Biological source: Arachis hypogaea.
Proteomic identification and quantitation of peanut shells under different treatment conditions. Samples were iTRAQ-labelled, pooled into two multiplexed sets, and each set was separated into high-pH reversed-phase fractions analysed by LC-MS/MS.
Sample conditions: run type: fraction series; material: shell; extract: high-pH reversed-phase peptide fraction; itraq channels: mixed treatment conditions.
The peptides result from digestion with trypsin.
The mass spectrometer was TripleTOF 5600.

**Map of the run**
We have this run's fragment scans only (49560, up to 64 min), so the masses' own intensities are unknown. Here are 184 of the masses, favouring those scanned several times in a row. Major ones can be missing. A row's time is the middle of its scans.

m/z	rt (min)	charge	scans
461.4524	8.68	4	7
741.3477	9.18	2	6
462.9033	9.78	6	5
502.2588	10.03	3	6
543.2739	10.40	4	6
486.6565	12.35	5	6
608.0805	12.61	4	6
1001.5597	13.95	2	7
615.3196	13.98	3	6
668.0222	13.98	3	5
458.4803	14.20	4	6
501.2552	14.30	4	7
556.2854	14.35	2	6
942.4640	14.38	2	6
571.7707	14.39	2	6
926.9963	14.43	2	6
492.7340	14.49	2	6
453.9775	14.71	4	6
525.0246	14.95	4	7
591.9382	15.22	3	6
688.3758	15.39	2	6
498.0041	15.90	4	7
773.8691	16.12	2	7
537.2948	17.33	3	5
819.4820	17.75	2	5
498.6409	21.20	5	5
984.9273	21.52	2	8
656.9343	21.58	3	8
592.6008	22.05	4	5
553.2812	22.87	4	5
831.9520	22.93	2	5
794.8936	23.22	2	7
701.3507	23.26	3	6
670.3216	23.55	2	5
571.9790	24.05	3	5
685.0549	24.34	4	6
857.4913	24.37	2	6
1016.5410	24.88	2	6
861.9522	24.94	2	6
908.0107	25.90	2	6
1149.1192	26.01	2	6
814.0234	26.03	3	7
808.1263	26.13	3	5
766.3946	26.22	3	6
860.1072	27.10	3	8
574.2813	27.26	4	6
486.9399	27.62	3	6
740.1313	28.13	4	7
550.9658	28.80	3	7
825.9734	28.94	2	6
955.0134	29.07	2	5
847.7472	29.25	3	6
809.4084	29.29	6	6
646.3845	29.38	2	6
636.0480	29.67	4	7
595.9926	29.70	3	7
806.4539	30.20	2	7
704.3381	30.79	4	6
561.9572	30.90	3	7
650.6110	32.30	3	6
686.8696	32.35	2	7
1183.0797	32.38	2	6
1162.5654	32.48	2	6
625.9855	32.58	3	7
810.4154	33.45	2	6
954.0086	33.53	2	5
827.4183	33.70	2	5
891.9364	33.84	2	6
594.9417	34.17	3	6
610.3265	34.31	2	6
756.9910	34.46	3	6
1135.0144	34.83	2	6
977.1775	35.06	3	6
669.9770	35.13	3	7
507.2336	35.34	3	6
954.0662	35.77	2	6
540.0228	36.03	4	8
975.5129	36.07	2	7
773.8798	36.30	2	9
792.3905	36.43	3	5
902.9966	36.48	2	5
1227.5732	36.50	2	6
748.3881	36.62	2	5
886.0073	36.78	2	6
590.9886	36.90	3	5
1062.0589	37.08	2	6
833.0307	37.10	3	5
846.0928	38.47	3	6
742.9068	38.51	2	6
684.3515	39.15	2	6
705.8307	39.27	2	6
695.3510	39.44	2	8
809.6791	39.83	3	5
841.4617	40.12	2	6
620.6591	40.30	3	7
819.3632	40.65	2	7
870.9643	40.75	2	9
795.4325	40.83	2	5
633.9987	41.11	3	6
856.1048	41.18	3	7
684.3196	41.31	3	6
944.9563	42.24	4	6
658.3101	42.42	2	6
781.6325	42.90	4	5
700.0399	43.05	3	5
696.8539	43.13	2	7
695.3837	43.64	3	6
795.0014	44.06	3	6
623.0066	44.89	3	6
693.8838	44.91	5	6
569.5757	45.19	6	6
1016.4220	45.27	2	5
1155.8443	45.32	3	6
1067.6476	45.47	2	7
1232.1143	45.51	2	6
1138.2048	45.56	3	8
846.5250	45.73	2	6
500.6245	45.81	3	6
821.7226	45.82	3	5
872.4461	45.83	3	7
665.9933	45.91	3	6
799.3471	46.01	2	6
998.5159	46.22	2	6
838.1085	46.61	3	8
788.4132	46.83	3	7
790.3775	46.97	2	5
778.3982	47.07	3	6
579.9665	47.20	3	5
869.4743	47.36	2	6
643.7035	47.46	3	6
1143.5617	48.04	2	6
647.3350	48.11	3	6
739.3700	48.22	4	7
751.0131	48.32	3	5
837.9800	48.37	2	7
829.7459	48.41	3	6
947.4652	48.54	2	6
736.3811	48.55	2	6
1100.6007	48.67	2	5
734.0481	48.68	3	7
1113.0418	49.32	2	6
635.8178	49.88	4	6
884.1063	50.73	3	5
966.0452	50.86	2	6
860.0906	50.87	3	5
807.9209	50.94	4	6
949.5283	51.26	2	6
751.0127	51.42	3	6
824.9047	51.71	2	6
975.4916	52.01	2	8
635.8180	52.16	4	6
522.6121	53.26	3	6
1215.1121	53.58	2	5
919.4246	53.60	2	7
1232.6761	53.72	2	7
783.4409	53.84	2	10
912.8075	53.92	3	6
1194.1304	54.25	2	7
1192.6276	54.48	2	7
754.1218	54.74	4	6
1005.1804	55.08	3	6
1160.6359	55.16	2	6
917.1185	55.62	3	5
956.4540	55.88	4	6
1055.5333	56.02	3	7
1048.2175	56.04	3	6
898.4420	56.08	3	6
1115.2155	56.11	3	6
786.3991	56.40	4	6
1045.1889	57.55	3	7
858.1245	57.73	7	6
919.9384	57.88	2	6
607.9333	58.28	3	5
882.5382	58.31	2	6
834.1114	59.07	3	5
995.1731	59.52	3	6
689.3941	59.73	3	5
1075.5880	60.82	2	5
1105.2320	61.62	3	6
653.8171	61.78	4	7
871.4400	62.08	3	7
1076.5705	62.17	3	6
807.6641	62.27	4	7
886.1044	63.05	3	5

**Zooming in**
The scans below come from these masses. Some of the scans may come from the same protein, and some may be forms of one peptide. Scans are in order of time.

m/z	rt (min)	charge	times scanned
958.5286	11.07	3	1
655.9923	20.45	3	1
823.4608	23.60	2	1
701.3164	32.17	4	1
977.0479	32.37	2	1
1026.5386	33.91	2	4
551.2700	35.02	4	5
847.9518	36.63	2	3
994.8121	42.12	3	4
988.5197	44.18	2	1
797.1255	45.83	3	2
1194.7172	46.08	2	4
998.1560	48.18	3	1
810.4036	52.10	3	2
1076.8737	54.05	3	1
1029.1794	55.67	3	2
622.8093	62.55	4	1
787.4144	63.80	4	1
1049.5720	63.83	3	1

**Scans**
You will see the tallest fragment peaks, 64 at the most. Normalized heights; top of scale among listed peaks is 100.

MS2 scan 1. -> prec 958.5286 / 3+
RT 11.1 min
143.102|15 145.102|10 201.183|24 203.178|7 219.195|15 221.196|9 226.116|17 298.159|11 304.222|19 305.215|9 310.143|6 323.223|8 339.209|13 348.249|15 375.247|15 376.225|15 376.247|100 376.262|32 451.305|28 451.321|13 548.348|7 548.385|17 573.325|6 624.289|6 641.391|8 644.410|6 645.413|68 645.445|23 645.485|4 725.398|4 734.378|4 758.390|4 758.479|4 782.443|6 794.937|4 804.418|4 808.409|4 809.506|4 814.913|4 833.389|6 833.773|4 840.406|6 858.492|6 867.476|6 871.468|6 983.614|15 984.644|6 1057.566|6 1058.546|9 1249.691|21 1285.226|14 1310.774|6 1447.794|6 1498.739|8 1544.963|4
Ranked matches: {"(itraq8)-APPAPARPAGAQSSPTEPQLPPK(itraq8)": 0.90}
From: dihydrolipoyllysine-residue succinyltransferase (Ahy_A07g031272, A0A445C3D4)
Peak identities:
143.102|15(?) 145.102|10(?) 201.183|24(?) 203.178|7(?) 219.195|15(?) 221.196|9(?) 226.116|17(internal PQ) 298.159|11(?) 304.222|19(?) 305.215|9(intact tag) 310.143|6(?) 323.223|8(y(3)++) 339.209|13(internal PQL) 348.249|15(a(1)) 375.247|15(?) 376.225|15(?) 376.247|100(b(1)) 376.262|32(?) 451.305|28(?) 451.321|13(y(1)) 548.348|7(?) 548.385|17(y(2)) 573.325|6(?) 624.289|6(?) 641.391|8(b(4)) 644.410|6(?) 645.413|68(y(3)) 645.445|23(?) 645.485|4(?) 725.398|4(?) 734.378|4(y(11)-NH3++) 758.390|4(?) 758.479|4(y(4)) 782.443|6(b(14)++) 794.937|4(?) 804.418|4(?) 808.409|4(?) 809.506|4(b(6)) 814.913|4(?) 833.389|6(?) 833.773|4(?) 840.406|6(?) 858.492|6(?) 867.476|6(?) 871.468|6(?) 983.614|15(y(6)) 984.644|6(?) 1057.566|6(?) 1058.546|9(b(19)++) 1249.691|21(y(22)++) 1285.226|14(?) 1310.774|6(y(9)) 1447.794|6(?) 1498.739|8(?) 1544.963|4(?)

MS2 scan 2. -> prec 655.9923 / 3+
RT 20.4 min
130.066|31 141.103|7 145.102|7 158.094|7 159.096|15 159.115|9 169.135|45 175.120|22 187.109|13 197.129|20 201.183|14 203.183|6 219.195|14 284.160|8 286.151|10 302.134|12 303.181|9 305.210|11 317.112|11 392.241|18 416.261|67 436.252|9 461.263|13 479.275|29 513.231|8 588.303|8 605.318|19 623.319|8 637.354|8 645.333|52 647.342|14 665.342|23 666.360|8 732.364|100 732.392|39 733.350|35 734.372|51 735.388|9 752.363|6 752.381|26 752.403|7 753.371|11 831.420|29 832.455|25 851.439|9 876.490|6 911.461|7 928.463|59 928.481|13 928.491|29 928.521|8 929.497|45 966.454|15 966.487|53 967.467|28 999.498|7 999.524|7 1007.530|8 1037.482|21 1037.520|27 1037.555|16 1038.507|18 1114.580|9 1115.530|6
Ranked matches: {"(itraq8)-SSWSVDAPVSGGDIGAR isolated at M+1": 0.99}
From: Uncharacterized protein (Ahy_B03g062348, A0A444ZTV1)
Peak identities:
130.066|31(?) 141.103|7(?) 145.102|7(?) 158.094|7(y(1)-NH3) 159.096|15(?) 159.115|9(internal SV-CO) 169.135|45(internal PV-CO) 175.120|22(y(1)) 187.109|13(internal SV) 197.129|20(internal PV) 201.183|14(?) 203.183|6(?) 219.195|14(?) 284.160|8(internal PVS) 286.151|10(y(3)-NH3) 302.134|12(internal SVD) 303.181|9(y(3)) 305.210|11(intact tag) 317.112|11(internal SGGD) 392.241|18(b(1)) 416.261|67(y(4)) 436.252|9(?) 461.263|13(b(2)-H2O) 479.275|29(b(2)) 513.231|8(internal PVSGGD) 588.303|8(y(6)) 605.318|19(?) 623.319|8(?) 637.354|8(a(3)) 645.333|52(y(7)) 647.342|14(b(3)-H2O) 665.342|23(b(3)) 666.360|8(?) 732.364|100(y(8)) 732.392|39(?) 733.350|35(?) 734.372|51(b(4)-H2O) 735.388|9(?) 752.363|6(?) 752.381|26(b(4)) 752.403|7(?) 753.371|11(?) 831.420|29(y(9)) 832.455|25(?) 851.439|9(b(5)) 876.490|6(?) 911.461|7(y(10)-NH3) 928.463|59(?) 928.481|13(y(10)) 928.491|29(?) 928.521|8(?) 929.497|45(y(10) iso1) 966.454|15(?) 966.487|53(b(6)) 967.467|28(?) 999.498|7(?) 999.524|7(y(11)) 1007.530|8(?) 1037.482|21(?) 1037.520|27(b(7)) 1037.555|16(?) 1038.507|18(b(7) iso1) 1114.580|9(y(12)) 1115.530|6(?)

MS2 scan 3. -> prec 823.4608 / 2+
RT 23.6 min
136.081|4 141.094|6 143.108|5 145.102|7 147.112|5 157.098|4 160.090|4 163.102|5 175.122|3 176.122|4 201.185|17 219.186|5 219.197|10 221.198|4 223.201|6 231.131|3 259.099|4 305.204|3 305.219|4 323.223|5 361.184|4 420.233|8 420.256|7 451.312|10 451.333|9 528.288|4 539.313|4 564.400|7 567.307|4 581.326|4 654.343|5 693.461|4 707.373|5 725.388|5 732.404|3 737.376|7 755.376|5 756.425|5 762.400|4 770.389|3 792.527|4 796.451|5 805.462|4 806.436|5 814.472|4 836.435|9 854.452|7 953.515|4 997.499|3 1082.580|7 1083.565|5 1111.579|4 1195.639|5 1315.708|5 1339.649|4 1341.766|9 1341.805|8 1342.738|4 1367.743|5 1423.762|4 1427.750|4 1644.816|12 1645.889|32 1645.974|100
Ranked matches: {"(itraq8)-DFSTVVEIK(itraq8)": 0.99}
From: Diacylglycerol kinase (Ahy_A01g001458, A0A445ENR6)
Peak identities:
136.081|4(?) 141.094|6(?) 143.108|5(?) 145.102|7(?) 147.112|5(?) 157.098|4(?) 160.090|4(?) 163.102|5(?) 175.122|3(?) 176.122|4(?) 201.185|17(?) 219.186|5(?) 219.197|10(?) 221.198|4(?) 223.201|6(?) 231.131|3(?) 259.099|4(?) 305.204|3(?) 305.219|4(?) 323.223|5(?) 361.184|4(?) 420.233|8(b(1)) 420.256|7(?) 451.312|10(y(1)) 451.333|9(?) 528.288|4(?) 539.313|4(a(2)) 564.400|7(y(2)) 567.307|4(b(2)) 581.326|4(?) 654.343|5(b(3)) 693.461|4(y(3)) 707.373|5(?) 725.388|5(?) 732.404|3(?) 737.376|7(b(4)-H2O) 755.376|5(b(4)) 756.425|5(?) 762.400|4(?) 770.389|3(?) 792.527|4(y(4)) 796.451|5(?) 805.462|4(?) 806.436|5(?) 814.472|4(parent-H2O++) 836.435|9(b(5)-H2O) 854.452|7(b(5)) 953.515|4(b(6)) 997.499|3(?) 1082.580|7(b(7)) 1083.565|5(?) 1111.579|4(?) 1195.639|5(b(8)) 1315.708|5(?) 1339.649|4(?) 1341.766|9(?) 1341.805|8(?) 1342.738|4(?) 1367.743|5(?) 1423.762|4(?) 1427.750|4(?) 1644.816|12(?) 1645.889|32(?) 1645.974|100(parent)

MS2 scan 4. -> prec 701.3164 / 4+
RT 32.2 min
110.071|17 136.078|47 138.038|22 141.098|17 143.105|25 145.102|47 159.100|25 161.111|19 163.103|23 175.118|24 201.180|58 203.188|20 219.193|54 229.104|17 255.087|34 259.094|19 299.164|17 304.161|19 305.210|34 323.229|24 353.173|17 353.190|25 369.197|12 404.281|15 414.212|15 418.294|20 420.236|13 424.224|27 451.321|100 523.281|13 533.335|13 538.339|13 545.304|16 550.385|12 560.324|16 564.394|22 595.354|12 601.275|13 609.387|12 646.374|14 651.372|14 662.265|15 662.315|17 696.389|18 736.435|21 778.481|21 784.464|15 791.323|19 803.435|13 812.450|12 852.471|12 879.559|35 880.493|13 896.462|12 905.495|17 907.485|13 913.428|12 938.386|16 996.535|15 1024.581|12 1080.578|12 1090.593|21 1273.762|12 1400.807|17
Ranked matches: no reliable match

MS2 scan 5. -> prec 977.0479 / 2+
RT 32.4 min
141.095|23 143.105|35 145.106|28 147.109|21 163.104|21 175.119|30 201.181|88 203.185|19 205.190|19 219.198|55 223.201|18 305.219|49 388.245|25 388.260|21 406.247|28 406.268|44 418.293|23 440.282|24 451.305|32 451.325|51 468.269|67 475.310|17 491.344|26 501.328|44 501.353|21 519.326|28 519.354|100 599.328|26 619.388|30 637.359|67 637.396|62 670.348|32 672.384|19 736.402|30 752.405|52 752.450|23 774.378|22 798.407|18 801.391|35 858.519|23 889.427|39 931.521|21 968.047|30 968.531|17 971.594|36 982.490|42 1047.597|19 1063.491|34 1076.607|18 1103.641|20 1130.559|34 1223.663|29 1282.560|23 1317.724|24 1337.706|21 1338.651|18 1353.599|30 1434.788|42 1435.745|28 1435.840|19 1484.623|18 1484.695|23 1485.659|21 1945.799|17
Ranked matches: {"(itraq8)-TIPLEIMVN(deam)GEK(itraq8)": 0.99}
From: peptidylprolyl isomerase (Ahy_B05g075808, A0A444Z235)
Peak identities:
141.095|23(?) 143.105|35(?) 145.106|28(?) 147.109|21(?) 163.104|21(?) 175.119|30(?) 201.181|88(?) 203.185|19(?) 205.190|19(?) 219.198|55(?) 223.201|18(?) 305.219|49(?) 388.245|25(?) 388.260|21(?) 406.247|28(?) 406.268|44(b(1)) 418.293|23(?) 440.282|24(?) 451.305|32(?) 451.325|51(y(1)) 468.269|67(?) 475.310|17(?) 491.344|26(a(2)) 501.328|44(b(2)-H2O) 501.353|21(?) 519.326|28(?) 519.354|100(b(2)) 599.328|26(?) 619.388|30(y(3)-H2O) 637.359|67(?) 637.396|62(y(3)) 670.348|32(?) 672.384|19(?) 736.402|30(?) 752.405|52(y(4)) 752.450|23(?) 774.378|22(?) 798.407|18(?) 801.391|35(?) 858.519|23(b(5)) 889.427|39(?) 931.521|21(?) 968.047|30(parent-H2O++) 968.531|17(parent-NH3++) 971.594|36(b(6)) 982.490|42(y(6)) 1047.597|19(?) 1063.491|34(?) 1076.607|18(?) 1103.641|20(?) 1130.559|34(?) 1223.663|29(?) 1282.560|23(?) 1317.724|24(?) 1337.706|21(y(9)) 1338.651|18(?) 1353.599|30(?) 1434.788|42(y(10)) 1435.745|28(?) 1435.840|19(?) 1484.623|18(?) 1484.695|23(?) 1485.659|21(?) 1945.799|17(?)

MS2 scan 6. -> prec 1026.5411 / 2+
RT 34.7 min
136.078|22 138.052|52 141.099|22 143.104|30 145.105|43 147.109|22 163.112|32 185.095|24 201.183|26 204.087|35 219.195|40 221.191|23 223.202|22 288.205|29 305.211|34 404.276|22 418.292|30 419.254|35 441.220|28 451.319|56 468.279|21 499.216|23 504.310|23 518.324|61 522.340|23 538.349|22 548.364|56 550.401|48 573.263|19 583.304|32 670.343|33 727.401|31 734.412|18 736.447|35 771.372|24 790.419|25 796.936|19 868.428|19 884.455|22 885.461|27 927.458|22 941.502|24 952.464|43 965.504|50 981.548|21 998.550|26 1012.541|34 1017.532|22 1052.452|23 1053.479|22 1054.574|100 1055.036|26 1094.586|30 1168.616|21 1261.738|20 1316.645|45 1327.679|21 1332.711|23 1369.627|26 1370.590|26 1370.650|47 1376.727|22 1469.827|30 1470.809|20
Ranked matches: {"(itraq8)-YDSTLGIFDADVK(itraq8)": 0.99}
From: Glyceraldehyde-3-phosphate dehydrogenase (F8UX79)
Peak identities:
136.078|22(imm(Y)) 138.052|52(?) 141.099|22(?) 143.104|30(?) 145.105|43(?) 147.109|22(?) 163.112|32(?) 185.095|24(?) 201.183|26(?) 204.087|35(?) 219.195|40(?) 221.191|23(?) 223.202|22(?) 288.205|29(?) 305.211|34(intact tag) 404.276|22(?) 418.292|30(?) 419.254|35(?) 441.220|28(?) 451.319|56(y(1)) 468.279|21(b(1)) 499.216|23(?) 504.310|23(?) 518.324|61(?) 522.340|23(?) 538.349|22(?) 548.364|56(?) 550.401|48(y(2)) 573.263|19(?) 583.304|32(b(2)) 670.343|33(b(3)) 727.401|31(?) 734.412|18(?) 736.447|35(y(4)) 771.372|24(b(4)) 790.419|25(?) 796.936|19(?) 868.428|19(?) 884.455|22(b(5)) 885.461|27(?) 927.458|22(?) 941.502|24(b(6)) 952.464|43(?) 965.504|50(?) 981.548|21(y(6)-NH3) 998.550|26(y(6)) 1012.541|34(?) 1017.532|22(parent-H2O++) 1052.452|23(?) 1053.479|22(?) 1054.574|100(b(7)) 1055.036|26(?) 1094.586|30(y(7)-NH3) 1168.616|21(y(8)) 1261.738|20(?) 1316.645|45(b(9)) 1327.679|21(?) 1332.711|23(?) 1369.627|26(?) 1370.590|26(?) 1370.650|47(?) 1376.727|22(?) 1469.827|30(y(11)) 1470.809|20(y(11) iso1)

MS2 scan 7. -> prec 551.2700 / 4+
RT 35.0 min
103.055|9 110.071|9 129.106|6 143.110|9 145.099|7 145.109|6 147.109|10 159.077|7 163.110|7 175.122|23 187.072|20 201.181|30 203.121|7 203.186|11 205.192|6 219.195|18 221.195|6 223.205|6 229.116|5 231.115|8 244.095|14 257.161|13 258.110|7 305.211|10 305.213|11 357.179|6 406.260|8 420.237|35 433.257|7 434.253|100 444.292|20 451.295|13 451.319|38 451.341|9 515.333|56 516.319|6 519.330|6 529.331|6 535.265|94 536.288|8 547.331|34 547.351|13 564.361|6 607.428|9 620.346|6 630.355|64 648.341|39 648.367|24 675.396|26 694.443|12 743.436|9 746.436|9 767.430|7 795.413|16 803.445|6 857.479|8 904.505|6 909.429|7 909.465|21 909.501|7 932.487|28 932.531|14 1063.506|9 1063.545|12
Ranked matches: unknown

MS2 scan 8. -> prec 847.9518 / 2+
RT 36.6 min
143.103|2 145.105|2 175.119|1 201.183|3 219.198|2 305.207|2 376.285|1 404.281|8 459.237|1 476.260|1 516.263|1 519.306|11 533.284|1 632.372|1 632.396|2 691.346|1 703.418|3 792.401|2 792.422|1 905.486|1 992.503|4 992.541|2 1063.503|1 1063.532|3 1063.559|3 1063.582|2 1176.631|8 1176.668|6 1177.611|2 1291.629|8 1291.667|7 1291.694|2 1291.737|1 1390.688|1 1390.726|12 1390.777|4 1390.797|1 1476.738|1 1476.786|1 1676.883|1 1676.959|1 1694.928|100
Ranked matches: {"(itraq8)-VDLASLTGTGPFGR": 0.99}
From: a variant or close relative of Dihydrolipoamide acetyltransferase component of pyruvate dehydrogenase complex (DS421_19g671500, A0A6B9VDK1)
Peak identities:
143.103|2(?) 145.105|2(?) 175.119|1(y(1)) 201.183|3(?) 219.198|2(?) 305.207|2(intact tag) 376.285|1(a(1)) 404.281|8(b(1)) 459.237|1(y(4)-NH3) 476.260|1(y(4)) 516.263|1(y(5)-NH3) 519.306|11(b(2)) 533.284|1(y(5)) 632.372|1(?) 632.396|2(b(3)) 691.346|1(y(7)) 703.418|3(b(4)) 792.401|2(y(8)) 792.422|1(?) 905.486|1(y(9)) 992.503|4(y(10)) 992.541|2(?) 1063.503|1(?) 1063.532|3(?) 1063.559|3(y(11)) 1063.582|2(?) 1176.631|8(y(12)) 1176.668|6(?) 1177.611|2(?) 1291.629|8(?) 1291.667|7(y(13)) 1291.694|2(?) 1291.737|1(?) 1390.688|1(?) 1390.726|12(?) 1390.777|4(?) 1390.797|1(?) 1476.738|1(?) 1476.786|1(?) 1676.883|1(?) 1676.959|1(?) 1694.928|100(parent)

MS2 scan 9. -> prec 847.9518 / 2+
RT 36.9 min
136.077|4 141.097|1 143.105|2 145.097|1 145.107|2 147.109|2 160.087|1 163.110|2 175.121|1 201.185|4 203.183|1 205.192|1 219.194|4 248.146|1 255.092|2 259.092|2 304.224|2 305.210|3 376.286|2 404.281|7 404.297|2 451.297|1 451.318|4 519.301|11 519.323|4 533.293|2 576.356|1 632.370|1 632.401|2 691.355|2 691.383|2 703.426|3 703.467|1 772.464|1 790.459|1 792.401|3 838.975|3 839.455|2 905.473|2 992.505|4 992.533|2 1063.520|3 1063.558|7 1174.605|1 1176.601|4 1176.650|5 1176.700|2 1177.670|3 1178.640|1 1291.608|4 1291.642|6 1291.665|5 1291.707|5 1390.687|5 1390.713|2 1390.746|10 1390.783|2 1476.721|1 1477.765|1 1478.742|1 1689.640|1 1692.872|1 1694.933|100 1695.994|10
Same precursor as scan 8 and at about the same time. Recurring here: that scan's y(5), y(7), y(8), y(9), y(10), y(11), y(12) and y(13).
Ranked matches: {"(itraq8)-VDLASLTGTGPFGR": 0.99}
From: a variant or close relative of Dihydrolipoamide acetyltransferase component of pyruvate dehydrogenase complex (DS421_19g671500, A0A6B9VDK1)
Peak identities:
136.077|4(?) 141.097|1(?) 143.105|2(?) 145.097|1(?) 145.107|2(?) 147.109|2(?) 160.087|1(?) 163.110|2(?) 175.121|1(y(1)) 201.185|4(?) 203.183|1(?) 205.192|1(?) 219.194|4(?) 248.146|1(?) 255.092|2(?) 259.092|2(?) 304.224|2(?) 305.210|3(intact tag) 376.286|2(a(1)) 404.281|7(b(1)) 404.297|2(?) 451.297|1(?) 451.318|4(?) 519.301|11(b(2)) 519.323|4(?) 533.293|2(y(5)) 576.356|1(?) 632.370|1(?) 632.401|2(b(3)) 691.355|2(y(7)) 691.383|2(?) 703.426|3(b(4)) 703.467|1(?) 772.464|1(b(5)-H2O) 790.459|1(b(5)) 792.401|3(y(8)) 838.975|3(parent-H2O++) 839.455|2(parent-NH3++) 905.473|2(y(9)) 992.505|4(y(10)) 992.533|2(?) 1063.520|3(?) 1063.558|7(y(11)) 1174.605|1(?) 1176.601|4(?) 1176.650|5(y(12)) 1176.700|2(?) 1177.670|3(y(12) iso1) 1178.640|1(?) 1291.608|4(?) 1291.642|6(?) 1291.665|5(y(13)) 1291.707|5(?) 1390.687|5(?) 1390.713|2(?) 1390.746|10(?) 1390.783|2(?) 1476.721|1(?) 1477.765|1(?) 1478.742|1(?) 1689.640|1(?) 1692.872|1(?) 1694.933|100(parent) 1695.994|10(?)

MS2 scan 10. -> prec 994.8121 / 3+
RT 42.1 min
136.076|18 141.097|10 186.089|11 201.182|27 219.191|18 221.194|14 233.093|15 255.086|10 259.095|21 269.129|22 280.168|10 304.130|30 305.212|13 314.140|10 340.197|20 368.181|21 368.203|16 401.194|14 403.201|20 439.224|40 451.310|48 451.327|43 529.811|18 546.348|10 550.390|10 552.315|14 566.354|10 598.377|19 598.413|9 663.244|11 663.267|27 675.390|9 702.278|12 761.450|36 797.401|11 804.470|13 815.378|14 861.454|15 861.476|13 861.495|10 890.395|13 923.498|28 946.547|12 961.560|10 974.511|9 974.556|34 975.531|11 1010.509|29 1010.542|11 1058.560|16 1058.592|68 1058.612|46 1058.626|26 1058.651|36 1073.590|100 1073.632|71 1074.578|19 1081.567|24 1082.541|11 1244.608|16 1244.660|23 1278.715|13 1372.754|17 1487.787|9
Ranked matches: unknown

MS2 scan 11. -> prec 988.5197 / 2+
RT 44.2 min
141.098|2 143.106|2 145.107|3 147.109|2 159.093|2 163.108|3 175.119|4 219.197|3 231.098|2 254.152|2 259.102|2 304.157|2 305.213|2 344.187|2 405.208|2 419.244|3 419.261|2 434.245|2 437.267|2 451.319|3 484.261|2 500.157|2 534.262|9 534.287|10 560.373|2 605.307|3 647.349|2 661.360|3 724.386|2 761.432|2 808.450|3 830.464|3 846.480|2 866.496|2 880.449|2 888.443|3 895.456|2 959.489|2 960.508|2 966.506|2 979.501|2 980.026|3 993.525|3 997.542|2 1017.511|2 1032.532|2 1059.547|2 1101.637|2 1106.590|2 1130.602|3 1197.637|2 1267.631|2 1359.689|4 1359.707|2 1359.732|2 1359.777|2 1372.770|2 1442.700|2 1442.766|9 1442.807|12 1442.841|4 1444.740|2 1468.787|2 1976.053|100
Ranked matches: {"(itraq8)-NN(deam)AQILEQLLETER": 0.95}
From: GB1/RHD3-type G domain-containing protein (Ahy_A03g011504, A0A445DQX3)
Peak identities:
141.098|2(?) 143.106|2(?) 145.107|3(?) 147.109|2(?) 159.093|2(?) 163.108|3(?) 175.119|4(y(1)) 219.197|3(?) 231.098|2(?) 254.152|2(?) 259.102|2(?) 304.157|2(y(2)) 305.213|2(intact tag) 344.187|2(?) 405.208|2(y(3)) 419.244|3(?) 419.261|2(b(1)) 434.245|2(?) 437.267|2(?) 451.319|3(?) 484.261|2(?) 500.157|2(?) 534.262|9(y(4)) 534.287|10(b(2)) 560.373|2(?) 605.307|3(b(3)) 647.349|2(y(5)) 661.360|3(?) 724.386|2(?) 761.432|2(?) 808.450|3(?) 830.464|3(?) 846.480|2(b(5)) 866.496|2(?) 880.449|2(?) 888.443|3(y(7)) 895.456|2(?) 959.489|2(?) 960.508|2(?) 966.506|2(?) 979.501|2(parent-H2O++) 980.026|3(parent-NH3++) 993.525|3(?) 997.542|2(?) 1017.511|2(y(8)) 1032.532|2(?) 1059.547|2(?) 1101.637|2(?) 1106.590|2(?) 1130.602|3(y(9)) 1197.637|2(?) 1267.631|2(?) 1359.689|4(?) 1359.707|2(?) 1359.732|2(?) 1359.777|2(?) 1372.770|2(?) 1442.700|2(?) 1442.766|9(y(12)) 1442.807|12(b(10)) 1442.841|4(?) 1444.740|2(?) 1468.787|2(?) 1976.053|100(parent)

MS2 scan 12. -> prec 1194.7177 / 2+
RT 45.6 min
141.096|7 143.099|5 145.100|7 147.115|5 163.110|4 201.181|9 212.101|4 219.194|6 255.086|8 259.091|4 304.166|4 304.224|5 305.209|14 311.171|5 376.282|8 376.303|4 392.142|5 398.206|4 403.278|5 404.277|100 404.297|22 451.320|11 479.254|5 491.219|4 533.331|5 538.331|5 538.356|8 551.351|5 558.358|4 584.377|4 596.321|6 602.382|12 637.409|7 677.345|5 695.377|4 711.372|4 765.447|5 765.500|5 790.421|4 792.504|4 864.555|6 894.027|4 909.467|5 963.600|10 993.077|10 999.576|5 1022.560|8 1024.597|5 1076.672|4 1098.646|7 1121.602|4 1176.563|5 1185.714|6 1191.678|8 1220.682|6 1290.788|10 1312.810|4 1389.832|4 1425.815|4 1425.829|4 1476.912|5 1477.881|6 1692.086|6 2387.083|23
Ranked matches: {"(itraq8)-VPTPNVSVVDLVVQVSK(itraq8)": 0.99}
From: Glyceraldehyde-3-phosphate dehydrogenase (F8UX79)
Peak identities:
141.096|7(?) 143.099|5(?) 145.100|7(?) 147.115|5(?) 163.110|4(?) 201.181|9(?) 212.101|4(internal PN) 219.194|6(?) 255.086|8(?) 259.091|4(?) 304.166|4(?) 304.224|5(?) 305.209|14(intact tag) 311.171|5(internal PNV) 376.282|8(a(1)) 376.303|4(?) 392.142|5(?) 398.206|4(internal PNVS) 403.278|5(?) 404.277|100(b(1)) 404.297|22(?) 451.320|11(y(1)) 479.254|5(?) 491.219|4(?) 533.331|5(?) 538.331|5(?) 538.356|8(y(2)) 551.351|5(?) 558.358|4(?) 584.377|4(b(3)-H2O) 596.321|6(?) 602.382|12(b(3)) 637.409|7(y(3)) 677.345|5(?) 695.377|4(?) 711.372|4(?) 765.447|5(?) 765.500|5(y(4)) 790.421|4(?) 792.504|4(?) 864.555|6(y(5)) 894.027|4(y(14)++) 909.467|5(?) 963.600|10(y(6)) 993.077|10(y(16)++) 999.576|5(b(7)) 1022.560|8(?) 1024.597|5(?) 1076.672|4(y(7)) 1098.646|7(b(8)) 1121.602|4(?) 1176.563|5(?) 1185.714|6(parent-H2O++) 1191.678|8(y(8)) 1220.682|6(?) 1290.788|10(y(9)) 1312.810|4(?) 1389.832|4(y(10)) 1425.815|4(?) 1425.829|4(b(11)) 1476.912|5(y(11)) 1477.881|6(?) 1692.086|6(?) 2387.083|23(?)

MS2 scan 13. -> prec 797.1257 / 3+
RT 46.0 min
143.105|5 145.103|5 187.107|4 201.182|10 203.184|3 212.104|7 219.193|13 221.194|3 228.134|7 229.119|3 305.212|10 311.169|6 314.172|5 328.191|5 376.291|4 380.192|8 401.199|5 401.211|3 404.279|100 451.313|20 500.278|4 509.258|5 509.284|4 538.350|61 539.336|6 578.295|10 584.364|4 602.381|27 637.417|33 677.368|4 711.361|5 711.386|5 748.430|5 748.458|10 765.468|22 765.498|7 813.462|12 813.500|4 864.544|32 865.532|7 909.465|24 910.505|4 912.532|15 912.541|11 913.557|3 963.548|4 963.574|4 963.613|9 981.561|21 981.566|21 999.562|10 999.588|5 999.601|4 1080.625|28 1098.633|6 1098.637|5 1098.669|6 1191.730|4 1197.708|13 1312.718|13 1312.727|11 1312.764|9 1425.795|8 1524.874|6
Ranked matches: {"(itraq8)-VPTPNVSVVDLVVQVSK(itraq8) isolated at M+1": 0.90}
From: Glyceraldehyde-3-phosphate dehydrogenase (F8UX79)
Peak identities:
143.105|5(?) 145.103|5(?) 187.107|4(internal VS) 201.182|10(?) 203.184|3(?) 212.104|7(internal PN) 219.193|13(?) 221.194|3(?) 228.134|7(internal VQ) 229.119|3(internal DL) 305.212|10(intact tag) 311.169|6(internal PNV) 314.172|5(internal VVD) 328.191|5(internal VDL) 376.291|4(a(1)) 380.192|8(?) 401.199|5(internal SVVD) 401.211|3(?) 404.279|100(b(1)) 451.313|20(y(1)) 500.278|4(?) 509.258|5(?) 509.284|4(?) 538.350|61(y(2)) 539.336|6(?) 578.295|10(?) 584.364|4(b(3)-H2O) 602.381|27(b(3)) 637.417|33(y(3)) 677.368|4(?) 711.361|5(?) 711.386|5(?) 748.430|5(?) 748.458|10(y(4)-NH3) 765.468|22(y(4)) 765.498|7(?) 813.462|12(b(5)) 813.500|4(?) 864.544|32(y(5)) 865.532|7(?) 909.465|24(?) 910.505|4(?) 912.532|15(?) 912.541|11(b(6)) 913.557|3(b(6) iso1) 963.548|4(?) 963.574|4(?) 963.613|9(y(6)) 981.561|21(?) 981.566|21(b(7)-H2O) 999.562|10(?) 999.588|5(b(7)) 999.601|4(?) 1080.625|28(b(8)-H2O) 1098.633|6(?) 1098.637|5(b(8)) 1098.669|6(?) 1191.730|4(y(8)) 1197.708|13(b(9)) 1312.718|13(?) 1312.727|11(b(10)) 1312.764|9(?) 1425.795|8(b(11)) 1524.874|6(b(12))

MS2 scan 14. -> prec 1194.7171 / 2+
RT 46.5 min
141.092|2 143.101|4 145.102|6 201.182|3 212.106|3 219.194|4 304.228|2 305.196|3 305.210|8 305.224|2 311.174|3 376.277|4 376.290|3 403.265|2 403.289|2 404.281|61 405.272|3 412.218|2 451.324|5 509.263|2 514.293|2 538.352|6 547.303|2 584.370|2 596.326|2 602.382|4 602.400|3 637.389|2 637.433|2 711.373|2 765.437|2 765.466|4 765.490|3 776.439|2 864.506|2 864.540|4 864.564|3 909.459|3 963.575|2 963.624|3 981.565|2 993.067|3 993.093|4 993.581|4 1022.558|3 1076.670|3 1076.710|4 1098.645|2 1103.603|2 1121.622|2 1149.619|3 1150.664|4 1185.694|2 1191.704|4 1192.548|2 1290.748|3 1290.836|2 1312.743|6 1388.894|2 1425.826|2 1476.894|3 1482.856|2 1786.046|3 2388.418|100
The same precursor as scan 12. Shared peaks include scan 12's b(8), b(11), y(1), y(2), y(5), y(8), y(11) and y(16)++.
Ranked matches: {"(itraq8)-VPTPNVSVVDLVVQVSK(itraq8)": 0.99}
From: Glyceraldehyde-3-phosphate dehydrogenase (F8UX79)
Peak identities:
141.092|2(?) 143.101|4(?) 145.102|6(?) 201.182|3(?) 212.106|3(?) 219.194|4(?) 304.228|2(?) 305.196|3(?) 305.210|8(intact tag) 305.224|2(?) 311.174|3(internal PNV) 376.277|4(?) 376.290|3(a(1)) 403.265|2(?) 403.289|2(?) 404.281|61(b(1)) 405.272|3(?) 412.218|2(internal TPNV) 451.324|5(y(1)) 509.263|2(?) 514.293|2(?) 538.352|6(y(2)) 547.303|2(?) 584.370|2(b(3)-H2O) 596.326|2(?) 602.382|4(b(3)) 602.400|3(?) 637.389|2(y(9)-NH3++) 637.433|2(y(3)) 711.373|2(?) 765.437|2(?) 765.466|4(y(4)) 765.490|3(?) 776.439|2(?) 864.506|2(?) 864.540|4(y(5)) 864.564|3(?) 909.459|3(?) 963.575|2(?) 963.624|3(y(6)) 981.565|2(b(7)-H2O) 993.067|3(?) 993.093|4(y(16)++) 993.581|4(y(16)++ iso1) 1022.558|3(?) 1076.670|3(?) 1076.710|4(y(7)) 1098.645|2(b(8)) 1103.603|2(?) 1121.622|2(?) 1149.619|3(?) 1150.664|4(?) 1185.694|2(parent-H2O++) 1191.704|4(y(8)) 1192.548|2(?) 1290.748|3(?) 1290.836|2(y(9)) 1312.743|6(b(10)) 1388.894|2(?) 1425.826|2(b(11)) 1476.894|3(y(11)) 1482.856|2(?) 1786.046|3(?) 2388.418|100(parent)

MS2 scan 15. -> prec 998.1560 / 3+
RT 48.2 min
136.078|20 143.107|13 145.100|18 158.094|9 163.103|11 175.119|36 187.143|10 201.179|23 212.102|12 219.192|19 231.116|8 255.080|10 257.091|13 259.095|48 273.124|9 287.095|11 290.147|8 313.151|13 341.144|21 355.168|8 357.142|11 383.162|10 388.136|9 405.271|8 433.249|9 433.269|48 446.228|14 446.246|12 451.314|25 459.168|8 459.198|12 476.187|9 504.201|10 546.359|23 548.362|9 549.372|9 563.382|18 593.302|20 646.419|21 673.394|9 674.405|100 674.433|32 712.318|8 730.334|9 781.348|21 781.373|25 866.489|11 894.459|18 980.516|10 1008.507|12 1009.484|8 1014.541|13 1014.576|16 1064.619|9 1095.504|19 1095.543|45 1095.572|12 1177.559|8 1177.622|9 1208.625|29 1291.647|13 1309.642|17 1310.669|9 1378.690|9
Ranked matches: {"(itraq8)-QLQPNEYNSGTFTLSNLGMFGVDR": 0.99}
From: Dihydrolipoamide acetyltransferase component of pyruvate dehydrogenase complex (DS421_19g671500, A0A6B9VDK1)
Peak identities:
136.078|20(imm(Y)) 143.107|13(?) 145.100|18(?) 158.094|9(y(1)-NH3) 163.103|11(?) 175.119|36(y(1)) 187.143|10(?) 201.179|23(?) 212.102|12(internal PN) 219.192|19(?) 231.116|8(?) 255.080|10(?) 257.091|13(?) 259.095|48(?) 273.124|9(y(2)-NH3) 287.095|11(?) 290.147|8(y(2)) 313.151|13(?) 341.144|21(internal PNE) 355.168|8(?) 357.142|11(?) 383.162|10(?) 388.136|9(?) 405.271|8(a(1)) 433.249|9(?) 433.269|48(b(1)) 446.228|14(y(4)) 446.246|12(?) 451.314|25(?) 459.168|8(?) 459.198|12(?) 476.187|9(?) 504.201|10(internal PNEY) 546.359|23(b(2)) 548.362|9(?) 549.372|9(?) 563.382|18(?) 593.302|20(y(5)) 646.419|21(a(3)) 673.394|9(?) 674.405|100(b(3)) 674.433|32(?) 712.318|8(?) 730.334|9(?) 781.348|21(?) 781.373|25(y(7)) 866.489|11(?) 894.459|18(y(8)) 980.516|10(?) 1008.507|12(y(9)) 1009.484|8(?) 1014.541|13(b(6)) 1014.576|16(?) 1064.619|9(?) 1095.504|19(?) 1095.543|45(y(10)) 1095.572|12(?) 1177.559|8(?) 1177.622|9(b(7)) 1208.625|29(y(11)) 1291.647|13(b(8)) 1309.642|17(y(12)) 1310.669|9(?) 1378.690|9(b(9))

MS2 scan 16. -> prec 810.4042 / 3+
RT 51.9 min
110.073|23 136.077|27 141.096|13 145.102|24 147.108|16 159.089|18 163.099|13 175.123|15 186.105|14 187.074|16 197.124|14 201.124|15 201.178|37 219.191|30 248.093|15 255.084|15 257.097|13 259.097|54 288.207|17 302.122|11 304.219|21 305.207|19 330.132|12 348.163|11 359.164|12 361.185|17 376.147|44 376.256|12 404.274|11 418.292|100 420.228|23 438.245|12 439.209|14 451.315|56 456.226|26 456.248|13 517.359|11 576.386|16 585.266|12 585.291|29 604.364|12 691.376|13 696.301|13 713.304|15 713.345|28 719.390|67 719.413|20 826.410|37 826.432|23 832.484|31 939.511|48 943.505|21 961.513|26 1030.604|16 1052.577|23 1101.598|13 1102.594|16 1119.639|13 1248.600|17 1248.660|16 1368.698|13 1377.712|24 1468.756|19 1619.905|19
Ranked matches: {"(itraq8)-LWDIETGEELLLQEGHSR": 0.99}
From: Pre-mRNA processing factor 4 (PRP4)-like domain-containing protein (Ahy_B06g080314, A0A444YHN8)
Peak identities:
110.073|23(imm(H)) 136.077|27(?) 141.096|13(?) 145.102|24(?) 147.108|16(?) 159.089|18(imm(W)) 163.099|13(?) 175.123|15(y(1)) 186.105|14(?) 187.074|16(internal GE) 197.124|14(?) 201.124|15(?) 201.178|37(?) 219.191|30(?) 248.093|15(?) 255.084|15(?) 257.097|13(?) 259.097|54(internal EE) 288.207|17(?) 302.122|11(?) 304.219|21(?) 305.207|19(?) 330.132|12(?) 348.163|11(y(6)-H2O++) 359.164|12(?) 361.185|17(?) 376.147|44(?) 376.256|12(?) 404.274|11(?) 418.292|100(b(1)) 420.228|23(?) 438.245|12(?) 439.209|14(y(4)-NH3) 451.315|56(?) 456.226|26(y(4)) 456.248|13(?) 517.359|11(?) 576.386|16(a(2)) 585.266|12(y(5)) 585.291|29(?) 604.364|12(b(2)) 691.376|13(?) 696.301|13(y(6)-NH3) 713.304|15(?) 713.345|28(y(6)) 719.390|67(?) 719.413|20(b(3)) 826.410|37(y(7)) 826.432|23(?) 832.484|31(b(4)) 939.511|48(y(8)) 943.505|21(b(5)-H2O) 961.513|26(b(5)) 1030.604|16(?) 1052.577|23(y(9)) 1101.598|13(b(7)-H2O) 1102.594|16(b(7)-H2O iso1) 1119.639|13(b(7)) 1248.600|17(?) 1248.660|16(b(8)) 1368.698|13(?) 1377.712|24(b(9)) 1468.756|19(y(13)) 1619.905|19(?)

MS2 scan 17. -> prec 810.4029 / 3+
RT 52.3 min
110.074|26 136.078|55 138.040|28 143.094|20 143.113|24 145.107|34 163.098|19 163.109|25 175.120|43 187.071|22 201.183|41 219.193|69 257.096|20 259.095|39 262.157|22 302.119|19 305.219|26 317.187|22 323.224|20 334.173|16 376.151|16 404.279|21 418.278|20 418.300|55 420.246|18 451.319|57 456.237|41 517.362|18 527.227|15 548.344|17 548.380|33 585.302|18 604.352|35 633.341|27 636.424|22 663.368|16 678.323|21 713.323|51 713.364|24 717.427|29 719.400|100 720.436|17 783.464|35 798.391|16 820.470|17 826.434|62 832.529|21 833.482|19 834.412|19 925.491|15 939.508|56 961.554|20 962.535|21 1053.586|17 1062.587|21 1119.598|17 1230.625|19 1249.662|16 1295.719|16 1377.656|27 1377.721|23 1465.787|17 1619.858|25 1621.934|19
The same precursor as scan 16 and at about the same time. Shared peaks include scan 16's b(1), b(3), y(1), y(4) and y(8).
Ranked matches: {"(itraq8)-LWDIETGEELLLQEGHSR": 0.99}
From: Pre-mRNA processing factor 4 (PRP4)-like domain-containing protein (Ahy_B06g080314, A0A444YHN8)
Peak identities:
110.074|26(imm(H)) 136.078|55(?) 138.040|28(?) 143.094|20(?) 143.113|24(?) 145.107|34(?) 163.098|19(?) 163.109|25(?) 175.120|43(y(1)) 187.071|22(?) 201.183|41(?) 219.193|69(?) 257.096|20(?) 259.095|39(?) 262.157|22(y(2)) 302.119|19(?) 305.219|26(intact tag) 317.187|22(?) 323.224|20(?) 334.173|16(?) 376.151|16(?) 404.279|21(?) 418.278|20(?) 418.300|55(b(1)) 420.246|18(?) 451.319|57(?) 456.237|41(y(4)) 517.362|18(?) 527.227|15(?) 548.344|17(?) 548.380|33(?) 585.302|18(y(5)) 604.352|35(?) 633.341|27(?) 636.424|22(?) 663.368|16(?) 678.323|21(?) 713.323|51(y(6)) 713.364|24(?) 717.427|29(?) 719.400|100(b(3)) 720.436|17(?) 783.464|35(?) 798.391|16(?) 820.470|17(?) 826.434|62(y(7)) 832.529|21(?) 833.482|19(?) 834.412|19(?) 925.491|15(?) 939.508|56(y(8)) 961.554|20(b(5)) 962.535|21(?) 1053.586|17(?) 1062.587|21(b(6)) 1119.598|17(b(7)) 1230.625|19(b(8)-H2O) 1249.662|16(?) 1295.719|16(?) 1377.656|27(b(9)) 1377.721|23(?) 1465.787|17(?) 1619.858|25(?) 1621.934|19(?)

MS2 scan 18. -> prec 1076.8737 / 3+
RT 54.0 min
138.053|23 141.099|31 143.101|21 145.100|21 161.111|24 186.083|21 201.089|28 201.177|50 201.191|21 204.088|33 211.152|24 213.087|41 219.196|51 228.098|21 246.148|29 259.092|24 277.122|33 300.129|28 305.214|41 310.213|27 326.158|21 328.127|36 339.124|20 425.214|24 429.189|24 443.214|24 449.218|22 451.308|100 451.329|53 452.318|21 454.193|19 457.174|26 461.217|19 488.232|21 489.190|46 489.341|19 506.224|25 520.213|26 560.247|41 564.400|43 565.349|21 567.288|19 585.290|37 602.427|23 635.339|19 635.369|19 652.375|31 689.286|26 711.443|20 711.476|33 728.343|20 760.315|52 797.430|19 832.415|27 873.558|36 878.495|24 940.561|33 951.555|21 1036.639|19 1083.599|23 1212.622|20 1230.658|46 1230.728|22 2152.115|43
Ranked matches: {"ASSELPLVGNTAPDFEAEAVFDQEFIK(itraq8)": 0.90}
From: thioredoxin-dependent peroxiredoxin (Ahy_A02g005667, A0A445E7Y2)
Peak identities:
138.053|23(?) 141.099|31(?) 143.101|21(?) 145.100|21(?) 161.111|24(?) 186.083|21(?) 201.089|28(?) 201.177|50(?) 201.191|21(?) 204.088|33(?) 211.152|24(?) 213.087|41(?) 219.196|51(?) 228.098|21(b(3)-H2O) 246.148|29(?) 259.092|24(?) 277.122|33(?) 300.129|28(?) 305.214|41(intact tag) 310.213|27(internal PLV) 326.158|21(?) 328.127|36(?) 339.124|20(?) 425.214|24(?) 429.189|24(?) 443.214|24(?) 449.218|22(?) 451.308|100(y(1)) 451.329|53(?) 452.318|21(y(1) iso1) 454.193|19(?) 457.174|26(?) 461.217|19(?) 488.232|21(b(5)) 489.190|46(internal PDFE) 489.341|19(?) 506.224|25(?) 520.213|26(?) 560.247|41(?) 564.400|43(y(2)) 565.349|21(?) 567.288|19(b(6)-H2O) 585.290|37(b(6)) 602.427|23(?) 635.339|19(?) 635.369|19(?) 652.375|31(?) 689.286|26(?) 711.443|20(?) 711.476|33(y(3)) 728.343|20(?) 760.315|52(?) 797.430|19(b(8)) 832.415|27(?) 873.558|36(?) 878.495|24(?) 940.561|33(?) 951.555|21(y(5)-NH3) 1036.639|19(?) 1083.599|23(y(6)) 1212.622|20(y(7)-H2O) 1230.658|46(y(7)) 1230.728|22(?) 2152.115|43(?)

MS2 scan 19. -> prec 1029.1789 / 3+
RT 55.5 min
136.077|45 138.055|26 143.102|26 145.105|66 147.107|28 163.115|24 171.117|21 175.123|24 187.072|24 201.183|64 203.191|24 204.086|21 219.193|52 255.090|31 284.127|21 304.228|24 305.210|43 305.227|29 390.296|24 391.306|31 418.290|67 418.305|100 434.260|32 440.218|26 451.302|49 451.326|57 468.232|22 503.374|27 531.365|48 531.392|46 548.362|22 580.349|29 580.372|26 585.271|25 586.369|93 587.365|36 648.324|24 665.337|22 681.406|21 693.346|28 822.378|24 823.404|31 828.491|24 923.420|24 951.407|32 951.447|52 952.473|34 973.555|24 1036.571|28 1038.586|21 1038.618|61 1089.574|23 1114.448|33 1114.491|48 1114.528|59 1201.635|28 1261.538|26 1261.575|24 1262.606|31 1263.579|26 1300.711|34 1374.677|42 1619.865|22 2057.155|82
Ranked matches: {"(itraq8)-EQMEEYFIGELDTSAPIFTEK(itraq8)": 0.99}
From: Cytochrome b5 heme-binding domain-containing protein (Ahy_A05g024113, A0A445D573)
Peak identities:
136.077|45(imm(Y)) 138.055|26(?) 143.102|26(?) 145.105|66(?) 147.107|28(?) 163.115|24(?) 171.117|21(?) 175.123|24(?) 187.072|24(?) 201.183|64(?) 203.191|24(?) 204.086|21(?) 219.193|52(?) 255.090|31(?) 284.127|21(?) 304.228|24(?) 305.210|43(intact tag) 305.227|29(?) 390.296|24(?) 391.306|31(?) 418.290|67(?) 418.305|100(?) 434.260|32(b(1)) 440.218|26(?) 451.302|49(?) 451.326|57(y(1)) 468.232|22(?) 503.374|27(?) 531.365|48(?) 531.392|46(?) 548.362|22(?) 580.349|29(?) 580.372|26(y(2)) 585.271|25(?) 586.369|93(?) 587.365|36(?) 648.324|24(?) 665.337|22(a(3)) 681.406|21(y(3)) 693.346|28(b(3)) 822.378|24(b(4)) 823.404|31(?) 828.491|24(y(4)) 923.420|24(?) 951.407|32(?) 951.447|52(b(5)) 952.473|34(?) 973.555|24(?) 1036.571|28(?) 1038.586|21(?) 1038.618|61(y(6)) 1089.574|23(?) 1114.448|33(?) 1114.491|48(b(6)) 1114.528|59(?) 1201.635|28(?) 1261.538|26(?) 1261.575|24(b(7)) 1262.606|31(y(19)++) 1263.579|26(?) 1300.711|34(?) 1374.677|42(b(8)) 1619.865|22(?) 2057.155|82(?)

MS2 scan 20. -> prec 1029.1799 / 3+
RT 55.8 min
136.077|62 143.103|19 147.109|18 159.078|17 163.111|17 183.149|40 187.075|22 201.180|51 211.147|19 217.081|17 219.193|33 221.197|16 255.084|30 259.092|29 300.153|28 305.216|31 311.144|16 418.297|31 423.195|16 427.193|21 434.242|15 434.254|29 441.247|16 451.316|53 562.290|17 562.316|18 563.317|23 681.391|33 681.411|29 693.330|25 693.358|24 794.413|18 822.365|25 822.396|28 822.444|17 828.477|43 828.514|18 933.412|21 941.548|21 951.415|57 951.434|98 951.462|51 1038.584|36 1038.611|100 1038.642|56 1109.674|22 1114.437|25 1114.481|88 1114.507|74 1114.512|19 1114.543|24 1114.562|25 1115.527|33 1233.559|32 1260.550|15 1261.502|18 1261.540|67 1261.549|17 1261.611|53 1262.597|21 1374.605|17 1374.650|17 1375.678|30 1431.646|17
The same precursor as scan 19 and at about the same time. The peaks in common include that scan's b(6), b(7), b(8), y(1), y(3), y(4), y(6) and y(19)++.
Ranked matches: {"(itraq8)-EQMEEYFIGELDTSAPIFTEK(itraq8)": 0.99}
From: Cytochrome b5 heme-binding domain-containing protein (Ahy_A05g024113, A0A445D573)
Peak identities:
136.077|62(imm(Y)) 143.103|19(?) 147.109|18(?) 159.078|17(?) 163.111|17(?) 183.149|40(?) 187.075|22(?) 201.180|51(?) 211.147|19(?) 217.081|17(?) 219.193|33(?) 221.197|16(?) 255.084|30(?) 259.092|29(?) 300.153|28(internal IGE) 305.216|31(intact tag) 311.144|16(?) 418.297|31(?) 423.195|16(?) 427.193|21(?) 434.242|15(?) 434.254|29(b(1)) 441.247|16(?) 451.316|53(y(1)) 562.290|17(?) 562.316|18(b(2)) 563.317|23(y(2)-NH3) 681.391|33(?) 681.411|29(y(3)) 693.330|25(?) 693.358|24(b(3)) 794.413|18(?) 822.365|25(?) 822.396|28(b(4)) 822.444|17(?) 828.477|43(y(4)) 828.514|18(?) 933.412|21(b(5)-H2O) 941.548|21(y(5)) 951.415|57(?) 951.434|98(b(5)) 951.462|51(?) 1038.584|36(?) 1038.611|100(y(6)) 1038.642|56(?) 1109.674|22(y(7)) 1114.437|25(?) 1114.481|88(?) 1114.507|74(b(6)) 1114.512|19(?) 1114.543|24(?) 1114.562|25(?) 1115.527|33(?) 1233.559|32(a(7)) 1260.550|15(?) 1261.502|18(?) 1261.540|67(?) 1261.549|17(b(7)) 1261.611|53(?) 1262.597|21(y(19)++) 1374.605|17(?) 1374.650|17(b(8)) 1375.678|30(?) 1431.646|17(b(9))

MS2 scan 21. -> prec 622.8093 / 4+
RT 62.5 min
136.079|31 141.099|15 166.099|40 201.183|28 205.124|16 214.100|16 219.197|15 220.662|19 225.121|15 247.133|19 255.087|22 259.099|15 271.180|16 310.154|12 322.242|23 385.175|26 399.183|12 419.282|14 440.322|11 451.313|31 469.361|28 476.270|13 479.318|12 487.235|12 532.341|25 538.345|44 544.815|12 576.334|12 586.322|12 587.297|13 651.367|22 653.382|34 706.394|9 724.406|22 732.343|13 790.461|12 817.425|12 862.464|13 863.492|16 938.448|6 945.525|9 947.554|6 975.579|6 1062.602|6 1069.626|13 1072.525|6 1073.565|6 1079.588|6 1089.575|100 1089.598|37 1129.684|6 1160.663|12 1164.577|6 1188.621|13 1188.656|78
Ranked matches: no confident match

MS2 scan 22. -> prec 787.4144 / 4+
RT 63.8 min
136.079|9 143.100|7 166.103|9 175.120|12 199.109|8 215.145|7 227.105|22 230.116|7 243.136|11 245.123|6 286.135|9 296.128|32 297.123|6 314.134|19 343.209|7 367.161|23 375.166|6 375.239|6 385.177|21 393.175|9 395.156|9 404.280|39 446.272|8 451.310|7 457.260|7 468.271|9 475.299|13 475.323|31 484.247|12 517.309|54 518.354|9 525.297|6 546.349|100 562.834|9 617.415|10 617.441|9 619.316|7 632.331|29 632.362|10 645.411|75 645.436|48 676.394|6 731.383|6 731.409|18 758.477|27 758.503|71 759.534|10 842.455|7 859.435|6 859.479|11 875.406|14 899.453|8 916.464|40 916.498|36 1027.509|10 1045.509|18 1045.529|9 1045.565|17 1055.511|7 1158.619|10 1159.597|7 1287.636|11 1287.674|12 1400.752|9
Ranked matches: {"(itraq8)-VAAVLPESAVYTQLLELEGQVDAALSR": 0.99}
From: DM2 domain-containing protein (Ahy_A01g002375, A0A445EQL8)
Peak identities:
136.079|9(?) 143.100|7(?) 166.103|9(?) 175.120|12(y(1)) 199.109|8(internal PE-CO) 215.145|7(?) 227.105|22(internal PE) 230.116|7(internal TQ) 243.136|11(internal LE) 245.123|6(y(2)-NH3) 286.135|9(?) 296.128|32(internal PES-H2O) 297.123|6(?) 314.134|19(internal PES) 343.209|7(?) 367.161|23(?) 375.166|6(internal YTQ-H2O) 375.239|6(y(3)) 385.177|21(internal PESA) 393.175|9(internal YTQ) 395.156|9(?) 404.280|39(b(1)) 446.272|8(y(4)) 451.310|7(?) 457.260|7(?) 468.271|9(?) 475.299|13(?) 475.323|31(b(2)) 484.247|12(internal PESAV) 517.309|54(y(5)) 518.354|9(a(3)) 525.297|6(?) 546.349|100(b(3)) 562.834|9(?) 617.415|10(?) 617.441|9(?) 619.316|7(?) 632.331|29(y(6)) 632.362|10(?) 645.411|75(?) 645.436|48(b(4)) 676.394|6(?) 731.383|6(?) 731.409|18(y(7)) 758.477|27(?) 758.503|71(b(5)) 759.534|10(?) 842.455|7(y(8)-NH3) 859.435|6(?) 859.479|11(y(8)) 875.406|14(?) 899.453|8(y(9)-NH3) 916.464|40(?) 916.498|36(y(9)) 1027.509|10(y(10)-H2O) 1045.509|18(?) 1045.529|9(y(10)) 1045.565|17(?) 1055.511|7(?) 1158.619|10(y(11)) 1159.597|7(?) 1287.636|11(y(12)) 1287.674|12(?) 1400.752|9(y(13))

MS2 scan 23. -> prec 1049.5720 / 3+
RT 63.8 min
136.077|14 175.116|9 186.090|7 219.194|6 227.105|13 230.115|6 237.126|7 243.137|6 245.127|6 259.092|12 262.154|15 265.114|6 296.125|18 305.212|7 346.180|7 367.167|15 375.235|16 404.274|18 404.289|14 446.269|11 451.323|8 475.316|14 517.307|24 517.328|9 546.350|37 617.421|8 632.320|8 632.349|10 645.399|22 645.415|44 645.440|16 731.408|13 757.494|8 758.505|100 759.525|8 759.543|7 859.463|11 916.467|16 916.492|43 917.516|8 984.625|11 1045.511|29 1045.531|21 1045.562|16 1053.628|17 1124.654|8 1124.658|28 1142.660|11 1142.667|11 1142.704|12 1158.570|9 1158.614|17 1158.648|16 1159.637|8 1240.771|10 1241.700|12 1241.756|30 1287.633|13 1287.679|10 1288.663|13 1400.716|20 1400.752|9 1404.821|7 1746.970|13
The same neutral mass as scan 22, at another charge and at about the same time. Recurring here: that scan's y(5), y(7), y(8), y(9), y(10), y(11), y(12) and y(13).
Ranked matches: {"(itraq8)-VAAVLPESAVYTQLLELEGQVDAALSR": 0.99}
From: DM2 domain-containing protein (Ahy_A01g002375, A0A445EQL8)
Peak identities:
136.077|14(imm(Y)) 175.116|9(y(1)) 186.090|7(internal GQ) 219.194|6(?) 227.105|13(internal PE) 230.115|6(internal TQ) 237.126|7(internal YT-CO) 243.137|6(internal LE) 245.127|6(y(2)-NH3) 259.092|12(?) 262.154|15(y(2)) 265.114|6(internal YT) 296.125|18(?) 305.212|7(intact tag) 346.180|7(?) 367.167|15(?) 375.235|16(y(3)) 404.274|18(b(1)) 404.289|14(?) 446.269|11(y(4)) 451.323|8(?) 475.316|14(b(2)) 517.307|24(y(5)) 517.328|9(?) 546.350|37(b(3)) 617.421|8(a(4)) 632.320|8(?) 632.349|10(y(6)) 645.399|22(?) 645.415|44(b(4)) 645.440|16(?) 731.408|13(y(7)) 757.494|8(?) 758.505|100(b(5)) 759.525|8(?) 759.543|7(?) 859.463|11(y(8)) 916.467|16(?) 916.492|43(y(9)) 917.516|8(?) 984.625|11(b(7)) 1045.511|29(?) 1045.531|21(y(10)) 1045.562|16(?) 1053.628|17(b(8)-H2O) 1124.654|8(?) 1124.658|28(b(9)-H2O) 1142.660|11(?) 1142.667|11(b(9)) 1142.704|12(?) 1158.570|9(?) 1158.614|17(y(11)) 1158.648|16(?) 1159.637|8(?) 1240.771|10(?) 1241.700|12(?) 1241.756|30(b(10)) 1287.633|13(y(12)) 1287.679|10(?) 1288.663|13(?) 1400.716|20(?) 1400.752|9(y(13)) 1404.821|7(b(11)) 1746.970|13(b(14))

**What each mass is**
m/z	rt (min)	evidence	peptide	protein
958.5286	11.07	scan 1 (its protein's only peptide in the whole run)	(itraq8)-APPAPARPAGAQSSPTEPQLPPK(itraq8)	dihydrolipoyllysine-residue succinyltransferase (A0A445C3D4) (rests on one peptide)
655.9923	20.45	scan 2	(itraq8)-SSWSVDAPVSGGDIGAR isolated at M+1	Uncharacterized protein (A0A444ZTV1)
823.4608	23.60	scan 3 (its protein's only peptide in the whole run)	(itraq8)-DFSTVVEIK(itraq8)	Diacylglycerol kinase (A0A445ENR6) (rests on one peptide)
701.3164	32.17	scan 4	unknown	-
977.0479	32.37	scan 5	(itraq8)-TIPLEIMVN(deam)GEK(itraq8)	peptidylprolyl isomerase (A0A444Z235)
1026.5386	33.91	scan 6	(itraq8)-YDSTLGIFDADVK(itraq8)	Glyceraldehyde-3-phosphate dehydrogenase (F8UX79)
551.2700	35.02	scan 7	unknown	-
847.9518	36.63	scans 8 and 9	(itraq8)-VDLASLTGTGPFGR	a variant or close relative of Dihydrolipoamide acetyltransferase component of pyruvate dehydrogenase complex (A0A6B9VDK1)
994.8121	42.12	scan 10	unknown	-
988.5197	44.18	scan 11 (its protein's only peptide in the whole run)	(itraq8)-NN(deam)AQILEQLLETER	GB1/RHD3-type G domain-containing protein (A0A445DQX3) (rests on one peptide)
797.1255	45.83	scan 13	(itraq8)-VPTPNVSVVDLVVQVSK(itraq8) isolated at M+1	Glyceraldehyde-3-phosphate dehydrogenase (F8UX79)
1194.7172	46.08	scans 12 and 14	(itraq8)-VPTPNVSVVDLVVQVSK(itraq8)	Glyceraldehyde-3-phosphate dehydrogenase (F8UX79)
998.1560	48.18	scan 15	(itraq8)-QLQPNEYNSGTFTLSNLGMFGVDR	Dihydrolipoamide acetyltransferase component of pyruvate dehydrogenase complex (A0A6B9VDK1)
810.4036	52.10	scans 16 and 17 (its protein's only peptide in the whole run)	(itraq8)-LWDIETGEELLLQEGHSR	Pre-mRNA processing factor 4 (PRP4)-like domain-containing protein (A0A444YHN8) (rests on one peptide)
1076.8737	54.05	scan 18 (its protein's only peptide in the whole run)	ASSELPLVGNTAPDFEAEAVFDQEFIK(itraq8)	thioredoxin-dependent peroxiredoxin (A0A445E7Y2) (rests on one peptide)
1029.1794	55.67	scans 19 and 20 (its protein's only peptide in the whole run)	(itraq8)-EQMEEYFIGELDTSAPIFTEK(itraq8)	Cytochrome b5 heme-binding domain-containing protein (A0A445D573) (rests on one peptide)
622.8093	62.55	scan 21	unknown	-
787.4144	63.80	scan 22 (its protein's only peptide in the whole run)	(itraq8)-VAAVLPESAVYTQLLELEGQVDAALSR	DM2 domain-containing protein (A0A445EQL8) (rests on one peptide)
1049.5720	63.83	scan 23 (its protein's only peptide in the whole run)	(itraq8)-VAAVLPESAVYTQLLELEGQVDAALSR	DM2 domain-containing protein (A0A445EQL8) (rests on one peptide)

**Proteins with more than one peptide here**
- Scans 6, 12, 13 and 14: 2 peptides of Glyceraldehyde-3-phosphate dehydrogenase (F8UX79). These scans cover residues 117-129 and 304-320 of its 405 residues.
- Scans 8, 9 and 15: 2 peptides of Dihydrolipoamide acetyltransferase component of pyruvate dehydrogenase complex (DS421_19g671500, A0A6B9VDK1) or of its close relatives.